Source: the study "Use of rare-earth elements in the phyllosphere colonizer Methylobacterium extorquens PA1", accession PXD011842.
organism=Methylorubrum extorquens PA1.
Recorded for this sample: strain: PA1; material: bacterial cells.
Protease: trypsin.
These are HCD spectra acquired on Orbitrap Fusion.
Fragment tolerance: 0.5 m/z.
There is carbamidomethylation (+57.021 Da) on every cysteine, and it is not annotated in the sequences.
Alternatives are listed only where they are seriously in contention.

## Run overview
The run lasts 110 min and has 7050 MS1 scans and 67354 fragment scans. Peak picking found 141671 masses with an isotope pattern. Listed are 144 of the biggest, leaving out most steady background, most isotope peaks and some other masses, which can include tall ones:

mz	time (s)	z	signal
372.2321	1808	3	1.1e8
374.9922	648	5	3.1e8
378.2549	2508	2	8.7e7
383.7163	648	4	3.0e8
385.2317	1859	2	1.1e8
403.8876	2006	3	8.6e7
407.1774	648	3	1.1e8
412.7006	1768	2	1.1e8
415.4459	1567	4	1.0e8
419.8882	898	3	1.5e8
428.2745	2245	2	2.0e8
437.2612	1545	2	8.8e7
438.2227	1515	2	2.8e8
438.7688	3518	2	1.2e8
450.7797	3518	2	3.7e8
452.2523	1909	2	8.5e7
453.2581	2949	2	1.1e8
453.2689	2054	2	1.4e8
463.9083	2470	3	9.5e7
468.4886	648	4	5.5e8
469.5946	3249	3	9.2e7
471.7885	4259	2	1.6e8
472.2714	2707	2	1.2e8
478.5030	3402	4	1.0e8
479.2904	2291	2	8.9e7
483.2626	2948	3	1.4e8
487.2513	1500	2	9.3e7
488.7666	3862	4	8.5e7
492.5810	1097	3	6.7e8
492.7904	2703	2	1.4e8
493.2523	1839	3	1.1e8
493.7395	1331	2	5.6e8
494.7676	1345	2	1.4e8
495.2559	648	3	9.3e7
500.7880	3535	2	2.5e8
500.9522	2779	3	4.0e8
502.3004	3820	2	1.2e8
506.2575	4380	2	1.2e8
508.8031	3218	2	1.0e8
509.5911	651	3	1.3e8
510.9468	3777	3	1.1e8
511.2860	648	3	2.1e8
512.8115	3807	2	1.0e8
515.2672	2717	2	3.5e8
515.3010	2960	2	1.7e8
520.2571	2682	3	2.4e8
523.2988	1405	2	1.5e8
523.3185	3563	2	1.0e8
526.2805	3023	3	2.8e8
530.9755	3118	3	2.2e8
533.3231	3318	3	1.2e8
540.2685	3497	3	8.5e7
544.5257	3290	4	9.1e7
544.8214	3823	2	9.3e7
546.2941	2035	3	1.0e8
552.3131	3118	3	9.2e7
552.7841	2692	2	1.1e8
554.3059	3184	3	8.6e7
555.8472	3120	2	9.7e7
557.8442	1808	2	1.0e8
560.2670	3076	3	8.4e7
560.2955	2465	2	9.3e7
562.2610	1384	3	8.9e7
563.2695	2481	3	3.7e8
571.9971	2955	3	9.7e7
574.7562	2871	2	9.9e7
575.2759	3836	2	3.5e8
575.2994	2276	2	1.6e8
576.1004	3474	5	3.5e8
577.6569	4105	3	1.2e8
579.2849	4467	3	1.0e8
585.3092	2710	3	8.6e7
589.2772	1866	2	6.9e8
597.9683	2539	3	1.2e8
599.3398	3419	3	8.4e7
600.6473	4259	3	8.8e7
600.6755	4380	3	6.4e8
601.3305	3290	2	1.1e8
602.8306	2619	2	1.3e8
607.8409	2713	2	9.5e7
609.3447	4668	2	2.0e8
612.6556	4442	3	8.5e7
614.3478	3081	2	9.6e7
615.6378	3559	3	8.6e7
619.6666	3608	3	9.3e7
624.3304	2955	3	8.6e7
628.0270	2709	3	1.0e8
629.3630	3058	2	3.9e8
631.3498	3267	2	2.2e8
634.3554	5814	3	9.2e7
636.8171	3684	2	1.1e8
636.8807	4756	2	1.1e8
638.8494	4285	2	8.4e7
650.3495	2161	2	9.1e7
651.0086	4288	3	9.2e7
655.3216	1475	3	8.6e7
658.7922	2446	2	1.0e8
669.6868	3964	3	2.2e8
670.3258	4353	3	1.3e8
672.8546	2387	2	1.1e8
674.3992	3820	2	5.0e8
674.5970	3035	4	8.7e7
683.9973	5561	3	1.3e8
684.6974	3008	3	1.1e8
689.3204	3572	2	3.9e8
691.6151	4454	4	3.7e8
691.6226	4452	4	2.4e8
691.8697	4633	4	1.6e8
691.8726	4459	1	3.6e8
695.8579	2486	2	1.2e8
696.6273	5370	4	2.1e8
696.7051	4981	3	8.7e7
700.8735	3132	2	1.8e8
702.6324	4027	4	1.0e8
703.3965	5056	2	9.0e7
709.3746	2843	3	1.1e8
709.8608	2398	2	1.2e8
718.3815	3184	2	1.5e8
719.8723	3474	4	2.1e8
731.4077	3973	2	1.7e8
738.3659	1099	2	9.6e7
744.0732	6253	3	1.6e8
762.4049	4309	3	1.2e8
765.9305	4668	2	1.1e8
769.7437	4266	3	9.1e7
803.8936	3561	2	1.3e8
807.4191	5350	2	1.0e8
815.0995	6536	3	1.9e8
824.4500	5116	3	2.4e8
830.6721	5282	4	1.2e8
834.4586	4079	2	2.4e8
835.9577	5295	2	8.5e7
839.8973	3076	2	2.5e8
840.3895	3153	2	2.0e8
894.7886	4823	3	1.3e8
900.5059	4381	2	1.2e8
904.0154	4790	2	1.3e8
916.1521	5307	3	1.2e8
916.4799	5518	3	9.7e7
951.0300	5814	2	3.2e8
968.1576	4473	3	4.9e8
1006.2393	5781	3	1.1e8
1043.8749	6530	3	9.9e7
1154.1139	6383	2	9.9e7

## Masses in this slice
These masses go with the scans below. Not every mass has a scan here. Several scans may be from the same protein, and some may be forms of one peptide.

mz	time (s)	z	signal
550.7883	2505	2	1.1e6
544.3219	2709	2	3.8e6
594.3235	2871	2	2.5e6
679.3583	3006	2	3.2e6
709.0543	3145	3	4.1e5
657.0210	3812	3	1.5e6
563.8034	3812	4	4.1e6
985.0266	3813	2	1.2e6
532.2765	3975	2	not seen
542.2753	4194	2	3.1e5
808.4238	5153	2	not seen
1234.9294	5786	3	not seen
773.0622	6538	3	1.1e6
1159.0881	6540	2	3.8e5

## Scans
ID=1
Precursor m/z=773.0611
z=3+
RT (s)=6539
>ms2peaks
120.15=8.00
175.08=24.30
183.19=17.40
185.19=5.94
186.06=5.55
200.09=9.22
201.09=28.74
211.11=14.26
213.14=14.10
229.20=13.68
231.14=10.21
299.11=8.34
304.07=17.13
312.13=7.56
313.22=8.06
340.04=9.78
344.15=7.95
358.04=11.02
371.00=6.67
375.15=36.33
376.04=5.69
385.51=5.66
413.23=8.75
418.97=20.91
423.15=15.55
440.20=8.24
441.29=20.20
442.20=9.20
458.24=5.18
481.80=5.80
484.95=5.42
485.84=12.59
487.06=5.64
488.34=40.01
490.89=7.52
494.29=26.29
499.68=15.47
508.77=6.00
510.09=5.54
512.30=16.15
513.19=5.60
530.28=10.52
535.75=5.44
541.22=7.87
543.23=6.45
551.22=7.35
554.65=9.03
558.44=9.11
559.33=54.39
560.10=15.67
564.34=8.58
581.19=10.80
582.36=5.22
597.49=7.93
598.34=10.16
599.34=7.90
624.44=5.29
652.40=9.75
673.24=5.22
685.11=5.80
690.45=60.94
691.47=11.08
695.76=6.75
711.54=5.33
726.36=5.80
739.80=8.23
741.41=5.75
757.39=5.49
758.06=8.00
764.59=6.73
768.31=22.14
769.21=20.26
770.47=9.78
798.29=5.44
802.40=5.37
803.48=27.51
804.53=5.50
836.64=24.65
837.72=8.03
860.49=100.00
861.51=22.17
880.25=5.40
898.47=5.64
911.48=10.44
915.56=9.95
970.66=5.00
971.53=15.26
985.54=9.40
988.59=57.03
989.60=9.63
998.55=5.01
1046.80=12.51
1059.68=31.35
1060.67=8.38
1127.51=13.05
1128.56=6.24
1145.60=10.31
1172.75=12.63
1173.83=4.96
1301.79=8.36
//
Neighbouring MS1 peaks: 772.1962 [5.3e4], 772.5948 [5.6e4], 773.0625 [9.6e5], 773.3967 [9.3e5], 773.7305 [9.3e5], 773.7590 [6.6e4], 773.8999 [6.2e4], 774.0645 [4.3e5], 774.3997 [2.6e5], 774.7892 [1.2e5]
Sequence: EVETASANLTELAQGLMALAER 99%
Protein: Methyl-accepting chemotaxis protein (KEC54_15885, A0A2N9AQD0, Methylorubrum extorquens)
Annotated peaks:
* 175.08 = y1
* 201.09 = a2
* 211.11 = b2-H2O
* 229.20 = b2
* 304.07 = y2
* 358.04 = b3
* 375.15 = y3
* 376.04 = y3 13C
* 441.29 = b4-H2O
* 488.34 = y4
* 512.30 = b5-H2O
* 513.19 = b5-H2O 13C
* 530.28 = b5
* 559.33 = y5
* 564.34 = b11-H2O^2+
* 690.45 = y6
* 691.47 = y6 13C
* 758.06 = b15^2+
* 802.40 = b8
* 803.48 = y7
* 804.53 = y7 13C
* 860.49 = y8
* 861.51 = y8 13C
* 880.25 = b17^2+
* 898.47 = b9-NH3
* 915.56 = b9 or b18^2+
* 970.66 = y9-H2O
* 971.53 = y9-NH3 or y19-H2O^2+
* 988.59 = y9
* 989.60 = y9 13C
* 1059.68 = y10
* 1060.67 = y10 13C
* 1127.51 = b11-H2O
* 1145.60 = b11
* 1172.75 = y11
* 1173.83 = y11 13C
* 1301.79 = y12

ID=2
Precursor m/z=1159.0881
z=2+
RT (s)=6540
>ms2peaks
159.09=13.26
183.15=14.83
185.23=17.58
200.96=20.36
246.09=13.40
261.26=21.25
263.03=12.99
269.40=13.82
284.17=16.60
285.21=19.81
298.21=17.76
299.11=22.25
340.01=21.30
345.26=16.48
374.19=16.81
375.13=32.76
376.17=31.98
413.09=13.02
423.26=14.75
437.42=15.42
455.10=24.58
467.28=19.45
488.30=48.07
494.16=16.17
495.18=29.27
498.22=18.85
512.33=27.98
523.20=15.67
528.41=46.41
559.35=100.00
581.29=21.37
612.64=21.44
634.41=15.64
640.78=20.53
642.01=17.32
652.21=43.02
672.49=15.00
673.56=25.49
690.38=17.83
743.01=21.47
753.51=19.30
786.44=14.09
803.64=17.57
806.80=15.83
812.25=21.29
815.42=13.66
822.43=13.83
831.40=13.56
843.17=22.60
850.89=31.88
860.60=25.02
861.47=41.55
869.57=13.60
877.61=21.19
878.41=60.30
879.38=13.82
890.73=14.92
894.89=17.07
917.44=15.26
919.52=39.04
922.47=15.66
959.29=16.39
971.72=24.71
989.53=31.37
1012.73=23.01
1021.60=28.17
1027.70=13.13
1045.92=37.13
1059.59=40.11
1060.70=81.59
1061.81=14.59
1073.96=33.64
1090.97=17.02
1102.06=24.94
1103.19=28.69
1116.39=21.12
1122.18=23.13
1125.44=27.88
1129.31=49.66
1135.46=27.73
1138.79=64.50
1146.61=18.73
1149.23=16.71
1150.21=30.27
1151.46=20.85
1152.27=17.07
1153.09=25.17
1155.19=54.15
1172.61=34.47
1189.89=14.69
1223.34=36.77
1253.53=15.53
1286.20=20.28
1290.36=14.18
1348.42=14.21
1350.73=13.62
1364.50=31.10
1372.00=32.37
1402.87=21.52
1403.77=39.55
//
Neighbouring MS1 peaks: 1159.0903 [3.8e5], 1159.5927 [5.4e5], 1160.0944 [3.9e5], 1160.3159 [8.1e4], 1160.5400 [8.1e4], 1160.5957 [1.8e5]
Same neutral mass as scan 1, in a different charge state and at about the same time. Recurring here: scan 1's y3, y4, y5, y6, y8, y10 and y11.
Sequence: EVETASANLTELAQGLMALAER 99%
Protein: Methyl-accepting chemotaxis protein (KEC54_15885, A0A2N9AQD0, Methylorubrum extorquens)
Annotated peaks:
* 375.13 = y3
* 488.30 = y4
* 512.33 = b5-H2O
* 559.35 = y5
* 690.38 = y6
* 786.44 = y7-NH3
* 815.42 = y15^2+
* 850.89 = y16^2+
* 860.60 = y8
* 1059.59 = y10
* 1150.21 = precursor-H2O^2+
* 1172.61 = y11
* 1402.87 = y13

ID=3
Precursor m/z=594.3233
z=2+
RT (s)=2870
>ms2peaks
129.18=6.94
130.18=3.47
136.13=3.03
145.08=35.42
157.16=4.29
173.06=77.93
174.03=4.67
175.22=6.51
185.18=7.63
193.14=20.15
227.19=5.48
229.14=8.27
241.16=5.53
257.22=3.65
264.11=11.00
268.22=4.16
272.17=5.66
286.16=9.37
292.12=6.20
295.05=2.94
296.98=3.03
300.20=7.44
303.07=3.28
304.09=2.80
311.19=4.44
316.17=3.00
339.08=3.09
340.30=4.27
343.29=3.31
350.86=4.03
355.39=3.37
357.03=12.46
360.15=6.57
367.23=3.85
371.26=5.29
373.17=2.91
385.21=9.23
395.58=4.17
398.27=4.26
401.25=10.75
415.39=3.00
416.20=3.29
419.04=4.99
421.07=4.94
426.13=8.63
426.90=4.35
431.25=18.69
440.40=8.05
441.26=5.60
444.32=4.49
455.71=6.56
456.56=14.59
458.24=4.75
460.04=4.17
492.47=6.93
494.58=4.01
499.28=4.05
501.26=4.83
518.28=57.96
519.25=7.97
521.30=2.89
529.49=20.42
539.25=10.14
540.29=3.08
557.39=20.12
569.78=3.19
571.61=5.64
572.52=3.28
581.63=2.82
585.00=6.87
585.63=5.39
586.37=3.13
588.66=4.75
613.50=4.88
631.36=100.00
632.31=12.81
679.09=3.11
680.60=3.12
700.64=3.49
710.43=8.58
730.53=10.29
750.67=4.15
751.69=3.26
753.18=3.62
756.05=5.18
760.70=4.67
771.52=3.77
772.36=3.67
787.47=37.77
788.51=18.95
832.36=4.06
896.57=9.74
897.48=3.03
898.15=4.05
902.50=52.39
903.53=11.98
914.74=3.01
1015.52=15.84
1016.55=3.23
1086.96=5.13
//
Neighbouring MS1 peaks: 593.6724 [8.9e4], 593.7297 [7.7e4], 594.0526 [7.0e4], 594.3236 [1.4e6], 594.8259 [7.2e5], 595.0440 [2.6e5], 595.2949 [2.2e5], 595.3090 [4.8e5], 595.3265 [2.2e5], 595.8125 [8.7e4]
Sequence: TALDGVISAGQR 99%
Protein: Methyl-accepting chemotaxis protein (KEC54_15885, A0A2N9AQD0, Methylorubrum extorquens)
Annotated peaks:
* 145.08 = a2
* 157.16 = y1-H2O
* 173.06 = b2
* 175.22 = y1
* 268.22 = b3-H2O
* 286.16 = b3
* 360.15 = y3
* 373.17 = a4
* 385.21 = y8-H2O^2+
* 401.25 = b4
* 431.25 = y4
* 458.24 = b5
* 501.26 = y5-NH3
* 518.28 = y5
* 519.25 = y5 13C
* 539.25 = b6-H2O
* 540.29 = b6-H2O 13C
* 557.39 = b6
* 631.36 = y6
* 632.31 = y6 13C
* 730.53 = y7
* 787.47 = y8
* 788.51 = y8 13C
* 902.50 = y9
* 903.53 = y9 13C
* 1015.52 = y10
* 1016.55 = y10 13C

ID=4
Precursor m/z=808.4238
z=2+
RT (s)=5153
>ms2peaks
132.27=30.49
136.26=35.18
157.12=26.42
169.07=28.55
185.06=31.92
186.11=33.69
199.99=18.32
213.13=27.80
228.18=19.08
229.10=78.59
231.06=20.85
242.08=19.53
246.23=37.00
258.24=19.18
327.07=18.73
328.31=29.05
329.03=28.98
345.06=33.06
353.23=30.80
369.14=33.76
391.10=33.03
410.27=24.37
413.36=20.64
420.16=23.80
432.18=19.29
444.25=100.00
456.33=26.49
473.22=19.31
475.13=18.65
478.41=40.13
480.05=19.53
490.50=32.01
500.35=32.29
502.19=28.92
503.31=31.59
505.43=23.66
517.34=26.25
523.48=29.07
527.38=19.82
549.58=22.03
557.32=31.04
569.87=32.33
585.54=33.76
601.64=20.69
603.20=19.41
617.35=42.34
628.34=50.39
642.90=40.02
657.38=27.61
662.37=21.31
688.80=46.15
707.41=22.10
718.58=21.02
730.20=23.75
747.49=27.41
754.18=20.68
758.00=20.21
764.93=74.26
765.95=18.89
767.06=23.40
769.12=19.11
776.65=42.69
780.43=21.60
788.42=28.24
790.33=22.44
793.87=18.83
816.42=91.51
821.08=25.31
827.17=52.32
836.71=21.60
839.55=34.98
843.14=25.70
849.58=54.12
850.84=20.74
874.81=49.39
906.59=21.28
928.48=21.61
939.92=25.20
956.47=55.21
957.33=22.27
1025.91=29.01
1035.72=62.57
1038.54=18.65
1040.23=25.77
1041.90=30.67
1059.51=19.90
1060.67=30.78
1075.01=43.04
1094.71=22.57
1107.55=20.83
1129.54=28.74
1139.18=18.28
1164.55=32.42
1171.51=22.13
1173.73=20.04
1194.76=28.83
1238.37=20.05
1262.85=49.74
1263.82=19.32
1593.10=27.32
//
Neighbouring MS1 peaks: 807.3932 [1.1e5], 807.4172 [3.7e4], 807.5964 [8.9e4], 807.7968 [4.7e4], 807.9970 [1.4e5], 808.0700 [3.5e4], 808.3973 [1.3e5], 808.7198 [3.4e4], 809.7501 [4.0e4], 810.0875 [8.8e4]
Sequence: [+43.0058]-ATEVIATAQAAAQTAR 90%
Protein: Methyl-accepting chemotaxis protein (KEC54_15885, A0A2N9AQD0, Methylorubrum extorquens)
Annotated peaks:
* 157.12 = y1-H2O
* 228.18 = y2-H2O
* 246.23 = y2
* 327.07 = b3-H2O
* 345.06 = b3
* 444.25 = b4
* 475.13 = y4
* 557.32 = b5
* 617.35 = y6
* 628.34 = b6
* 816.42 = y8
* 928.48 = b9
* 1059.51 = y11

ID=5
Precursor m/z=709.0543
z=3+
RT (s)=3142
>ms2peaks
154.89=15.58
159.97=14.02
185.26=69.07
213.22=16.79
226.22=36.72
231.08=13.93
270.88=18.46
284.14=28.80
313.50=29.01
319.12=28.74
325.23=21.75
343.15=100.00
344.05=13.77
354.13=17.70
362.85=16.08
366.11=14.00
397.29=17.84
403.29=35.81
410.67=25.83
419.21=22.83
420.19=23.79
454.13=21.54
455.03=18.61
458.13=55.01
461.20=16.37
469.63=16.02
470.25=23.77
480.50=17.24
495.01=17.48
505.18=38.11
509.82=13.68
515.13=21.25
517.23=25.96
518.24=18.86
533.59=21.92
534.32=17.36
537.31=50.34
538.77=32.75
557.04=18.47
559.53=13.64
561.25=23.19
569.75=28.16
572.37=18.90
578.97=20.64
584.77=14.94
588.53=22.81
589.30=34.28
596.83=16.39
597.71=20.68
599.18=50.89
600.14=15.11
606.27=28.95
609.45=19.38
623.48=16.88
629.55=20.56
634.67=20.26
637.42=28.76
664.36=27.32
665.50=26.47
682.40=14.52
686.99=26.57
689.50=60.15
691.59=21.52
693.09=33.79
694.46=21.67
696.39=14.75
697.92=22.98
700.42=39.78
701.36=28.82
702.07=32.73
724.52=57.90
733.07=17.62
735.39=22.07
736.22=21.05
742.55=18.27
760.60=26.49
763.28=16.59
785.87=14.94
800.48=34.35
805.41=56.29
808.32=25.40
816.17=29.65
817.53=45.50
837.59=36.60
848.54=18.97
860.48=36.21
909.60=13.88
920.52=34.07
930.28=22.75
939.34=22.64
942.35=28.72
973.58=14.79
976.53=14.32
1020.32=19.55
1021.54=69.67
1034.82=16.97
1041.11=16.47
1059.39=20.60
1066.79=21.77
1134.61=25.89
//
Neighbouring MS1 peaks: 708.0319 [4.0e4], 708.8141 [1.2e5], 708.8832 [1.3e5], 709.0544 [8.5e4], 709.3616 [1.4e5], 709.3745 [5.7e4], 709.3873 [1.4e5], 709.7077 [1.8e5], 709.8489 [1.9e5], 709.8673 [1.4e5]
Sequence: RNAVIAVLTQAQGNTAPTSGR 99%
Protein: Methyl-accepting chemotaxis protein (KEC54_15885, A0A2N9AQD0, Methylorubrum extorquens)
Annotated peaks:
* 313.50 = b6^2+
* 319.12 = y3
* 325.23 = b3-NH3
* 362.85 = b7^2+
* 420.19 = y4
* 495.01 = y10^2+
* 517.23 = y5
* 588.53 = y6
* 689.50 = y7
* 724.52 = b7
* 805.41 = b16^2+
* 837.59 = b8
* 860.48 = y9
* 920.52 = b9-H2O
* 1066.79 = b10

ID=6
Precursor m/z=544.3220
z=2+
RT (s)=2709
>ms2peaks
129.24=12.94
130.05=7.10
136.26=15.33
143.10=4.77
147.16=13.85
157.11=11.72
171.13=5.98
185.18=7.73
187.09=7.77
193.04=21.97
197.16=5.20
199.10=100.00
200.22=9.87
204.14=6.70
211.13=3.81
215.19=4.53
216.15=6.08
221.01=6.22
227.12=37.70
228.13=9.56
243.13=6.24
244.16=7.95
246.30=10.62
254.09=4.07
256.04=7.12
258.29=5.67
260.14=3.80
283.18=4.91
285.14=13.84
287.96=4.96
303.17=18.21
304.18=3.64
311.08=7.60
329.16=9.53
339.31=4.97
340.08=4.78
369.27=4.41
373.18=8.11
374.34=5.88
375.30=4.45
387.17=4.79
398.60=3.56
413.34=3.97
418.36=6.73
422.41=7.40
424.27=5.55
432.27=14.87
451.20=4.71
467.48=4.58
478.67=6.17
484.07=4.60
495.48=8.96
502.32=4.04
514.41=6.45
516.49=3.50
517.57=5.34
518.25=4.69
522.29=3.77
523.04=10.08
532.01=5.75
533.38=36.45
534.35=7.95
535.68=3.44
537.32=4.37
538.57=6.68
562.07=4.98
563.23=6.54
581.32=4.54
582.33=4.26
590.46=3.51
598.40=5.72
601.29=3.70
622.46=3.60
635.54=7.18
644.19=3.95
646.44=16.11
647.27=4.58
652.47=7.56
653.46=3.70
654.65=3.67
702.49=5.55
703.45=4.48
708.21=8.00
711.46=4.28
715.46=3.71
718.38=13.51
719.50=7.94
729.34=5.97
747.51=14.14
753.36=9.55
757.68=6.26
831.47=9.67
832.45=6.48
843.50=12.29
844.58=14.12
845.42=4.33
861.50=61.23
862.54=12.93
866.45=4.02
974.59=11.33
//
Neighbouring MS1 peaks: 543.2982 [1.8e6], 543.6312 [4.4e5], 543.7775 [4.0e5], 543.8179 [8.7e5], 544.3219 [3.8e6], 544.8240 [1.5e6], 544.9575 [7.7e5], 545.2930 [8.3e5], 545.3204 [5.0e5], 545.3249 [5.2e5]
Sequence: LLNTITGEVK 99%
Protein: Methyl-accepting chemotaxis protein (KEC54_15885, A0A2N9AQD0, Methylorubrum extorquens)
Annotated peaks:
* 129.24 = y1-H2O
* 147.16 = y1
* 199.10 = a2
* 227.12 = b2
* 246.30 = y2
* 375.30 = y3
* 424.27 = b4-H2O
* 432.27 = y4
* 533.38 = y5
* 534.35 = y5 13C
* 646.44 = y6
* 647.27 = y6 13C
* 747.51 = y7
* 843.50 = y8-H2O
* 844.58 = y8-NH3
* 845.42 = y8-NH3 13C
* 861.50 = y8
* 862.54 = y8 13C
* 974.59 = y9

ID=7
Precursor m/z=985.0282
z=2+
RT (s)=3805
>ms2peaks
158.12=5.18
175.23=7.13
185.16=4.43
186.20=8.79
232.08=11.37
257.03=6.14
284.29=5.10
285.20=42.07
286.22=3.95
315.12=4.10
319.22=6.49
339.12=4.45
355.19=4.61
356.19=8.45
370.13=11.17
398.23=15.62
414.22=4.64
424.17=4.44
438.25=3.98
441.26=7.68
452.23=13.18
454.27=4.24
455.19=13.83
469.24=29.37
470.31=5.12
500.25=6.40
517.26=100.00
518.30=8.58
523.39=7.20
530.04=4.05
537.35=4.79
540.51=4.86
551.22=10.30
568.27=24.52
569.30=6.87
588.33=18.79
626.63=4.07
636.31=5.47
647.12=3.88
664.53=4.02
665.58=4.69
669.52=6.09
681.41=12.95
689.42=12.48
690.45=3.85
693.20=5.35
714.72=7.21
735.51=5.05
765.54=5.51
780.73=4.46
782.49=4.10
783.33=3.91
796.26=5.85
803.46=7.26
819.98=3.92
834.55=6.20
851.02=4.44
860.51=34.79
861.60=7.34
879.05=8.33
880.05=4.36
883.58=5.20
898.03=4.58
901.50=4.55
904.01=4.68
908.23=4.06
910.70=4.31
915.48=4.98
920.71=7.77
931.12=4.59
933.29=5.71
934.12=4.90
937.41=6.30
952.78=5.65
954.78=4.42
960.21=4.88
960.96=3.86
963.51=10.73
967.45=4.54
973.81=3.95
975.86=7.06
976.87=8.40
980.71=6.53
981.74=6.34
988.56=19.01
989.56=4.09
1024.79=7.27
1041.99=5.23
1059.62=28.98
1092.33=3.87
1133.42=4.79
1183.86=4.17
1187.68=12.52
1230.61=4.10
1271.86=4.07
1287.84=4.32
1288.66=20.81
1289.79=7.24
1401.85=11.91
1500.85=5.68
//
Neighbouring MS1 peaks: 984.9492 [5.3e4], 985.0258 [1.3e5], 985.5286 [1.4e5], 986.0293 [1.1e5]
Compared with scan 5, the neutral mass is about 156.10 Da lighter. The peaks in common include scan 5's y3, y5, y6, y7 and y9. Moved by the same mass: scan 5's b7 to 568.27 (b6 here), b8 to 681.41 (b7 here), b10 to 910.70 (b9 here).
Sequence: NAVIAVLTQAQGNTAPTSGR 99%
Protein: Methyl-accepting chemotaxis protein (KEC54_15885, A0A2N9AQD0, Methylorubrum extorquens)
Annotated peaks:
* 175.23 = y1
* 186.20 = b2
* 232.08 = y2
* 285.20 = b3
* 319.22 = y3
* 370.13 = a4
* 398.23 = b4
* 441.26 = a5
* 452.23 = b5-NH3
* 469.24 = b5
* 470.31 = b5 13C
* 500.25 = y5-NH3
* 517.26 = y5
* 518.30 = y5 13C
* 540.51 = a6
* 551.22 = b6-NH3
* 568.27 = b6
* 569.30 = b6 13C
* 588.33 = y6
* 664.53 = b7-NH3
* 681.41 = b7
* 689.42 = y7
* 690.45 = y7 13C
* 765.54 = b8-NH3
* 782.49 = b8
* 803.46 = y8
* 860.51 = y9
* 861.60 = y9 13C
* 910.70 = b9
* 963.51 = b10-H2O
* 976.87 = precursor-NH3^2+
* 988.56 = y10
* 989.56 = y10 13C
* 1059.62 = y11
* 1187.68 = y12
* 1288.66 = y13
* 1289.79 = y13 13C
* 1401.85 = y14
* 1500.85 = y15

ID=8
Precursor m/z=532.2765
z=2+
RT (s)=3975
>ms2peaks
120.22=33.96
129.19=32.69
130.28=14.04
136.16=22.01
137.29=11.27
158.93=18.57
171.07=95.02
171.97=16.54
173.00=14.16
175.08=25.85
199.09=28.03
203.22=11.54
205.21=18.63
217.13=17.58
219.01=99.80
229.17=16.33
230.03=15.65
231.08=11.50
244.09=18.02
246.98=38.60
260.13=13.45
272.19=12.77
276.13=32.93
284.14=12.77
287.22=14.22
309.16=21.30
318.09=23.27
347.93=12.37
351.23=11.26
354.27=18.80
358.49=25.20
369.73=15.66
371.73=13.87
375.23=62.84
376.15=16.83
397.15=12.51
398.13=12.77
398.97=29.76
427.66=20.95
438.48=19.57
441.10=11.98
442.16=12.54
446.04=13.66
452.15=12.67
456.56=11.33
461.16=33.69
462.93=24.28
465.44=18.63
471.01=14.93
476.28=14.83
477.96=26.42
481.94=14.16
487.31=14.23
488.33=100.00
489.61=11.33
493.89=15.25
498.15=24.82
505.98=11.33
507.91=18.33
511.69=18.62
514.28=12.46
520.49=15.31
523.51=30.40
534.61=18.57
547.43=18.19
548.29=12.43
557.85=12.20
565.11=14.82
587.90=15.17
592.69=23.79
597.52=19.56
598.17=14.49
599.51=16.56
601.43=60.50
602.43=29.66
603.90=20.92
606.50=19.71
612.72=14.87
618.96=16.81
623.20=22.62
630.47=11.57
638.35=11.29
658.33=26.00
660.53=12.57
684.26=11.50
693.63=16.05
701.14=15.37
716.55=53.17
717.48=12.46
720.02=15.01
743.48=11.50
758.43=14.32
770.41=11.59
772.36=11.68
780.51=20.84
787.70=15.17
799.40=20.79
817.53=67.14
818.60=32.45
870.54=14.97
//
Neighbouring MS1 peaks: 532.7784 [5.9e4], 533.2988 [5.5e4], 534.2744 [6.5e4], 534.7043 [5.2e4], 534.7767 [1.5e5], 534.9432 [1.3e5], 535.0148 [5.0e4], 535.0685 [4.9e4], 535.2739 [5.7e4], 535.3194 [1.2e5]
Sequence: DMTDLIVTR 99%
Protein: Methyl-accepting chemotaxis protein (KEC54_15885, A0A2N9AQD0, Methylorubrum extorquens)
Annotated peaks:
* 175.08 = y1
* 219.01 = a2
* 246.98 = b2
* 276.13 = y2
* 375.23 = y3
* 376.15 = y3 13C
* 488.33 = y4
* 523.51 = precursor-H2O^2+
* 601.43 = y5
* 602.43 = y5 13C
* 716.55 = y6
* 717.48 = y6 13C
* 770.41 = b7-H2O
* 817.53 = y7
* 818.60 = y7 13C

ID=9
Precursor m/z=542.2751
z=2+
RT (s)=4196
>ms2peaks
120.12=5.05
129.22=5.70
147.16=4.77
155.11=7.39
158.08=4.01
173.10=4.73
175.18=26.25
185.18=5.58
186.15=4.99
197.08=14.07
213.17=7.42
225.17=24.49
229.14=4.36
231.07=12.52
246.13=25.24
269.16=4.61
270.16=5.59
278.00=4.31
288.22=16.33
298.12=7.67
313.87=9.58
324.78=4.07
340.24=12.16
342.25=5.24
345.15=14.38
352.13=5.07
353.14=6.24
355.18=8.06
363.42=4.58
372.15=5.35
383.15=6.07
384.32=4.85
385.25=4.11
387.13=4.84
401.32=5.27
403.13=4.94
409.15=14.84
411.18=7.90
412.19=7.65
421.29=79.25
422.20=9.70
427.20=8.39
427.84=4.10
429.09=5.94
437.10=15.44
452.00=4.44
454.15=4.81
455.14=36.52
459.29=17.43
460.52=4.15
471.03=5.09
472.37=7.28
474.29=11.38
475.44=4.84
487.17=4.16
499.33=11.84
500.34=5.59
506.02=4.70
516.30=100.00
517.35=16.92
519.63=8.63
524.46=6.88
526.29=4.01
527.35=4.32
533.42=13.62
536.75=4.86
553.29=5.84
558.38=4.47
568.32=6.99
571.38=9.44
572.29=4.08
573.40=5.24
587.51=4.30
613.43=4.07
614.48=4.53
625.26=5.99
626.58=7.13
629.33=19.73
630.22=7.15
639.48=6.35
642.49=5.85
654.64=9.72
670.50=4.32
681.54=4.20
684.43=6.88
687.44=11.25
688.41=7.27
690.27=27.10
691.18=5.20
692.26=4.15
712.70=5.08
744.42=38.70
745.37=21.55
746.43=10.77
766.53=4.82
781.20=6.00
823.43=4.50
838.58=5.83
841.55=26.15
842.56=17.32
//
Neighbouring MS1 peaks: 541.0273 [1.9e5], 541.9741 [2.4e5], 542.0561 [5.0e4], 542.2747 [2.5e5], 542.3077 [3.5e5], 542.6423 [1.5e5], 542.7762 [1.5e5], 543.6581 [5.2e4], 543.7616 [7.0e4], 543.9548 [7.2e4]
Sequence: [-17.0265]-QLDDLGNVAR 99%
Protein: Methyl-accepting chemotaxis protein (KEC54_15885, A0A2N9AQD0, Methylorubrum extorquens)
Annotated peaks:
* 158.08 = y1-NH3
* 175.18 = y1
* 197.08 = a2
* 225.17 = b2
* 229.14 = y2-NH3
* 246.13 = y2
* 340.24 = b3
* 345.15 = y3
* 421.29 = y8-H2O^2+
* 427.20 = a4
* 437.10 = b4-H2O
* 455.14 = b4
* 459.29 = y4
* 516.30 = y5
* 517.35 = y5 13C
* 533.42 = precursor-H2O^2+
* 568.32 = b5
* 625.26 = b6
* 629.33 = y6
* 630.22 = y6 13C
* 744.42 = y7
* 745.37 = y7 13C

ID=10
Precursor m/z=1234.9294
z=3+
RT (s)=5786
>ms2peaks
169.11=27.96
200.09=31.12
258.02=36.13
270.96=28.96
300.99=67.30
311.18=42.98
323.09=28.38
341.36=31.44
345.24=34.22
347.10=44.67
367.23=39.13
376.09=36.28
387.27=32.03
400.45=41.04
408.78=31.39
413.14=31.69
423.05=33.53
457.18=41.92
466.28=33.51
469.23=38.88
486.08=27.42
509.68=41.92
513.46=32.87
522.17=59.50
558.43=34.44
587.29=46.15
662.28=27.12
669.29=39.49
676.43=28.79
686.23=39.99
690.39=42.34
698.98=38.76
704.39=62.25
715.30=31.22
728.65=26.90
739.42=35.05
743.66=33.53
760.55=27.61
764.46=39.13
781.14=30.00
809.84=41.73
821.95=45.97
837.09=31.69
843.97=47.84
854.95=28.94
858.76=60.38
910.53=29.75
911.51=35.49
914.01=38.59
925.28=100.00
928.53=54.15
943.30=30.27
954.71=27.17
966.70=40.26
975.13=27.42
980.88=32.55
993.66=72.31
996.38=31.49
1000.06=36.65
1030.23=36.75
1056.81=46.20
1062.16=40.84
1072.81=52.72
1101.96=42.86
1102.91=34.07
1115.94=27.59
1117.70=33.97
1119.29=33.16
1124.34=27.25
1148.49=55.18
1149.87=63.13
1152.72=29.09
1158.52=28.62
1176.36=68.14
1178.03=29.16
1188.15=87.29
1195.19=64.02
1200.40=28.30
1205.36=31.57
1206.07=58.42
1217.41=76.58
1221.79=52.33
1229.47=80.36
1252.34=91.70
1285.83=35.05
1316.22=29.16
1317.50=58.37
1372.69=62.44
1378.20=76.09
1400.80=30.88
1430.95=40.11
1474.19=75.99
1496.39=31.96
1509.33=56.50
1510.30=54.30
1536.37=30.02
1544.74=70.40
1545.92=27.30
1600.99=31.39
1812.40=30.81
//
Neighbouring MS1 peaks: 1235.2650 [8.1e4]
Sequence: ASAQEQAASVEEQFAAVQETAATVDEITHSGAQISK 90%
Protein: Methyl-accepting chemotaxis protein (KEC54_15885, A0A2N9AQD0, Methylorubrum extorquens)
Annotated peaks:
* 347.10 = y3
* 686.23 = b7
* 690.39 = y7
* 910.53 = y9-H2O
* 928.53 = y9
* 943.30 = b10
* 993.66 = y19^2+
* 1115.94 = y32^3+
* 1152.72 = y11-H2O or y33-H2O^3+
* 1158.52 = y33^3+
* 1285.83 = y12
* 1316.22 = y25^2+
* 1474.19 = y28^2+
* 1509.33 = y29^2+
* 1544.74 = y30^2+

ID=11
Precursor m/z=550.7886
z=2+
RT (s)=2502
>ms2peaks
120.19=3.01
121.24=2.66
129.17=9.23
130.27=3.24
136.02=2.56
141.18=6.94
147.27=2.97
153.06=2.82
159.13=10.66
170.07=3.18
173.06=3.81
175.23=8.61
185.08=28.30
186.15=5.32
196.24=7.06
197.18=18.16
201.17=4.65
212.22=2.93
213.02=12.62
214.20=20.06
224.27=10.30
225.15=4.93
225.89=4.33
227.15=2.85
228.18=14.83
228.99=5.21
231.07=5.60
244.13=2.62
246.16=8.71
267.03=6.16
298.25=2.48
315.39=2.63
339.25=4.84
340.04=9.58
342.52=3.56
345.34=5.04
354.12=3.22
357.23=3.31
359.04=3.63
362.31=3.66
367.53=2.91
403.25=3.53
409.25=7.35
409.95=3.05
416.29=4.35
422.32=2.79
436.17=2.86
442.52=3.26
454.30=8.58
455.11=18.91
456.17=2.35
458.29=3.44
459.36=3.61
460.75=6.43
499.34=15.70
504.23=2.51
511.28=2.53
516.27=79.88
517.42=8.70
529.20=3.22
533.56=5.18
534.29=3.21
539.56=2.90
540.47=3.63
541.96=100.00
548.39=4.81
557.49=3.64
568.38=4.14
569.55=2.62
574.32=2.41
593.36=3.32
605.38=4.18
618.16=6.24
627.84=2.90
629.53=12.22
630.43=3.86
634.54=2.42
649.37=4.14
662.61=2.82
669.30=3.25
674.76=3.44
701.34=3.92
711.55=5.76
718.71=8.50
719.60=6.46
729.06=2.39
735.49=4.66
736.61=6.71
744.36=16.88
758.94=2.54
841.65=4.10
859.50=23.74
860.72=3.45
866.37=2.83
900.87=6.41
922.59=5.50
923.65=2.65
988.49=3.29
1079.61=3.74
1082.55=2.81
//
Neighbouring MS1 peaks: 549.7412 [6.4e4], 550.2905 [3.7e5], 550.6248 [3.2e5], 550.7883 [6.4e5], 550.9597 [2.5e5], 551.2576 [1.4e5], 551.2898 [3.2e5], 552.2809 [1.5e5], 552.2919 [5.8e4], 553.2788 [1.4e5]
Relative to scan 9, this peptide measures about 17.03 Da heavier. Shared peaks include scan 9's y1, y2, y3, y4, y5, y6 and y7. Moved by the same mass: scan 9's b3 to 357.23.
Sequence: QLDDLGNVAR 99%
Protein: Methyl-accepting chemotaxis protein (KEC54_15885, A0A2N9AQD0, Methylorubrum extorquens)
Annotated peaks:
* 175.23 = y1
* 214.20 = a2
* 224.27 = b2-H2O
* 228.18 = y2-H2O
* 246.16 = y2
* 339.25 = b3-H2O
* 340.04 = b3-NH3
* 345.34 = y3
* 357.23 = b3
* 454.30 = b4-H2O
* 455.11 = b4-NH3
* 456.17 = b4-NH3 13C
* 459.36 = y4
* 499.34 = y5-NH3
* 516.27 = y5
* 517.42 = y5 13C
* 541.96 = precursor-H2O^2+
* 568.38 = b5-NH3
* 629.53 = y6
* 630.43 = y6 13C
* 744.36 = y7
* 859.50 = y8

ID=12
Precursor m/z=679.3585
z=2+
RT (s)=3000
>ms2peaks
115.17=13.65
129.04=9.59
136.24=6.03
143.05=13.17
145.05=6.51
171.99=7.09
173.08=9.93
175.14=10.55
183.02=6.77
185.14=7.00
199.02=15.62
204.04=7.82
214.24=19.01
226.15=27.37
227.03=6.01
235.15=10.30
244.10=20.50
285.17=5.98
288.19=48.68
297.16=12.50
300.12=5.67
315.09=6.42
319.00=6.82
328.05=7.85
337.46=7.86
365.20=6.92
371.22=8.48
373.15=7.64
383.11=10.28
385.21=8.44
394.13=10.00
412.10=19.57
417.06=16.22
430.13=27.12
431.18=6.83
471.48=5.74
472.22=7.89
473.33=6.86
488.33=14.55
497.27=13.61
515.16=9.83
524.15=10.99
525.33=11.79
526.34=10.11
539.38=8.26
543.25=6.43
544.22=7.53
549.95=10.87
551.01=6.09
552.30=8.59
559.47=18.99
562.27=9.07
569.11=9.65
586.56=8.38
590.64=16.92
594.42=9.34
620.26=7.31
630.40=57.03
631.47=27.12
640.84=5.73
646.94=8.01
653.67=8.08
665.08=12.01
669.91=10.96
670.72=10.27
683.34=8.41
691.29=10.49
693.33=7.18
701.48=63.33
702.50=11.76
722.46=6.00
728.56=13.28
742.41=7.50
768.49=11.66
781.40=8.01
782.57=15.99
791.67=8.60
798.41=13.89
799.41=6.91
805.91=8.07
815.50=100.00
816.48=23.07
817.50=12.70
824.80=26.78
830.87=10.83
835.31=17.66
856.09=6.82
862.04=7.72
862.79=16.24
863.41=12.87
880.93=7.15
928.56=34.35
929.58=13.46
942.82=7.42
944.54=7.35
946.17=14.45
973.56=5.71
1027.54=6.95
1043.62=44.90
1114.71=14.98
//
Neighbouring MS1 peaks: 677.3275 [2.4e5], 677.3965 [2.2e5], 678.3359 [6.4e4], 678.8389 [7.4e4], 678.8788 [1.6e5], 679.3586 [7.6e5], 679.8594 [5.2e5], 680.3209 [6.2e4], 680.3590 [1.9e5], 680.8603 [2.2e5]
Sequence: AATADLNAAAAEIR 99%
Protein: Methyl-accepting chemotaxis protein (KEC54_15885, A0A2N9AQD0, Methylorubrum extorquens)
Annotated peaks:
* 115.17 = a2
* 143.05 = b2
* 175.14 = y1
* 226.15 = b3-H2O
* 244.10 = b3
* 288.19 = y2
* 297.16 = b4-H2O
* 315.09 = b4
* 412.10 = b5-H2O
* 430.13 = b5
* 431.18 = b5 13C
* 488.33 = y4
* 525.33 = b6-H2O
* 543.25 = b6
* 559.47 = y5
* 630.40 = y6
* 631.47 = y6 13C
* 701.48 = y7
* 702.50 = y7 13C
* 728.56 = b8
* 781.40 = b9-H2O
* 798.41 = y8-NH3
* 815.50 = y8
* 816.48 = y8 13C
* 928.56 = y9
* 929.58 = y9 13C
* 1043.62 = y10
* 1114.71 = y11

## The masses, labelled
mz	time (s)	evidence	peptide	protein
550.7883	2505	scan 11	QLDDLGNVAR	Methyl-accepting chemotaxis protein (A0A2N9AQD0)
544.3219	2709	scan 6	LLNTITGEVK	Methyl-accepting chemotaxis protein (A0A2N9AQD0)
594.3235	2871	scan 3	TALDGVISAGQR	Methyl-accepting chemotaxis protein (A0A2N9AQD0)
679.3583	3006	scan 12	AATADLNAAAAEIR	Methyl-accepting chemotaxis protein (A0A2N9AQD0)
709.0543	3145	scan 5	RNAVIAVLTQAQGNTAPTSGR	Methyl-accepting chemotaxis protein (A0A2N9AQD0)
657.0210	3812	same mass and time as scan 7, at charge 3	NAVIAVLTQAQGNTAPTSGR	Methyl-accepting chemotaxis protein (A0A2N9AQD0)
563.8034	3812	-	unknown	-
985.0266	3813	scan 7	NAVIAVLTQAQGNTAPTSGR	Methyl-accepting chemotaxis protein (A0A2N9AQD0)
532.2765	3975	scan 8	DMTDLIVTR	Methyl-accepting chemotaxis protein (A0A2N9AQD0)
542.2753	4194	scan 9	[-17.0265]-QLDDLGNVAR	Methyl-accepting chemotaxis protein (A0A2N9AQD0)
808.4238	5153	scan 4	[+43.0058]-ATEVIATAQAAAQTAR	Methyl-accepting chemotaxis protein (A0A2N9AQD0)
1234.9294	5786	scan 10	ASAQEQAASVEEQFAAVQETAATVDEITHSGAQISK	Methyl-accepting chemotaxis protein (A0A2N9AQD0)
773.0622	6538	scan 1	EVETASANLTELAQGLMALAER	Methyl-accepting chemotaxis protein (A0A2N9AQD0)
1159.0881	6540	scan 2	EVETASANLTELAQGLMALAER	Methyl-accepting chemotaxis protein (A0A2N9AQD0)

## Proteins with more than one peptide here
- Scans 1, 2, 3, 4, 5, 6, 7, 8, 9, 10, 11 and 12: 10 peptides of Methyl-accepting chemotaxis protein (KEC54_15885, A0A2N9AQD0, Methylorubrum extorquens). These scans cover residues 57-65, 72-81, 88-108, 126-135, 209-220, 309-358, 360-375 and 558-579 of its 582 residues.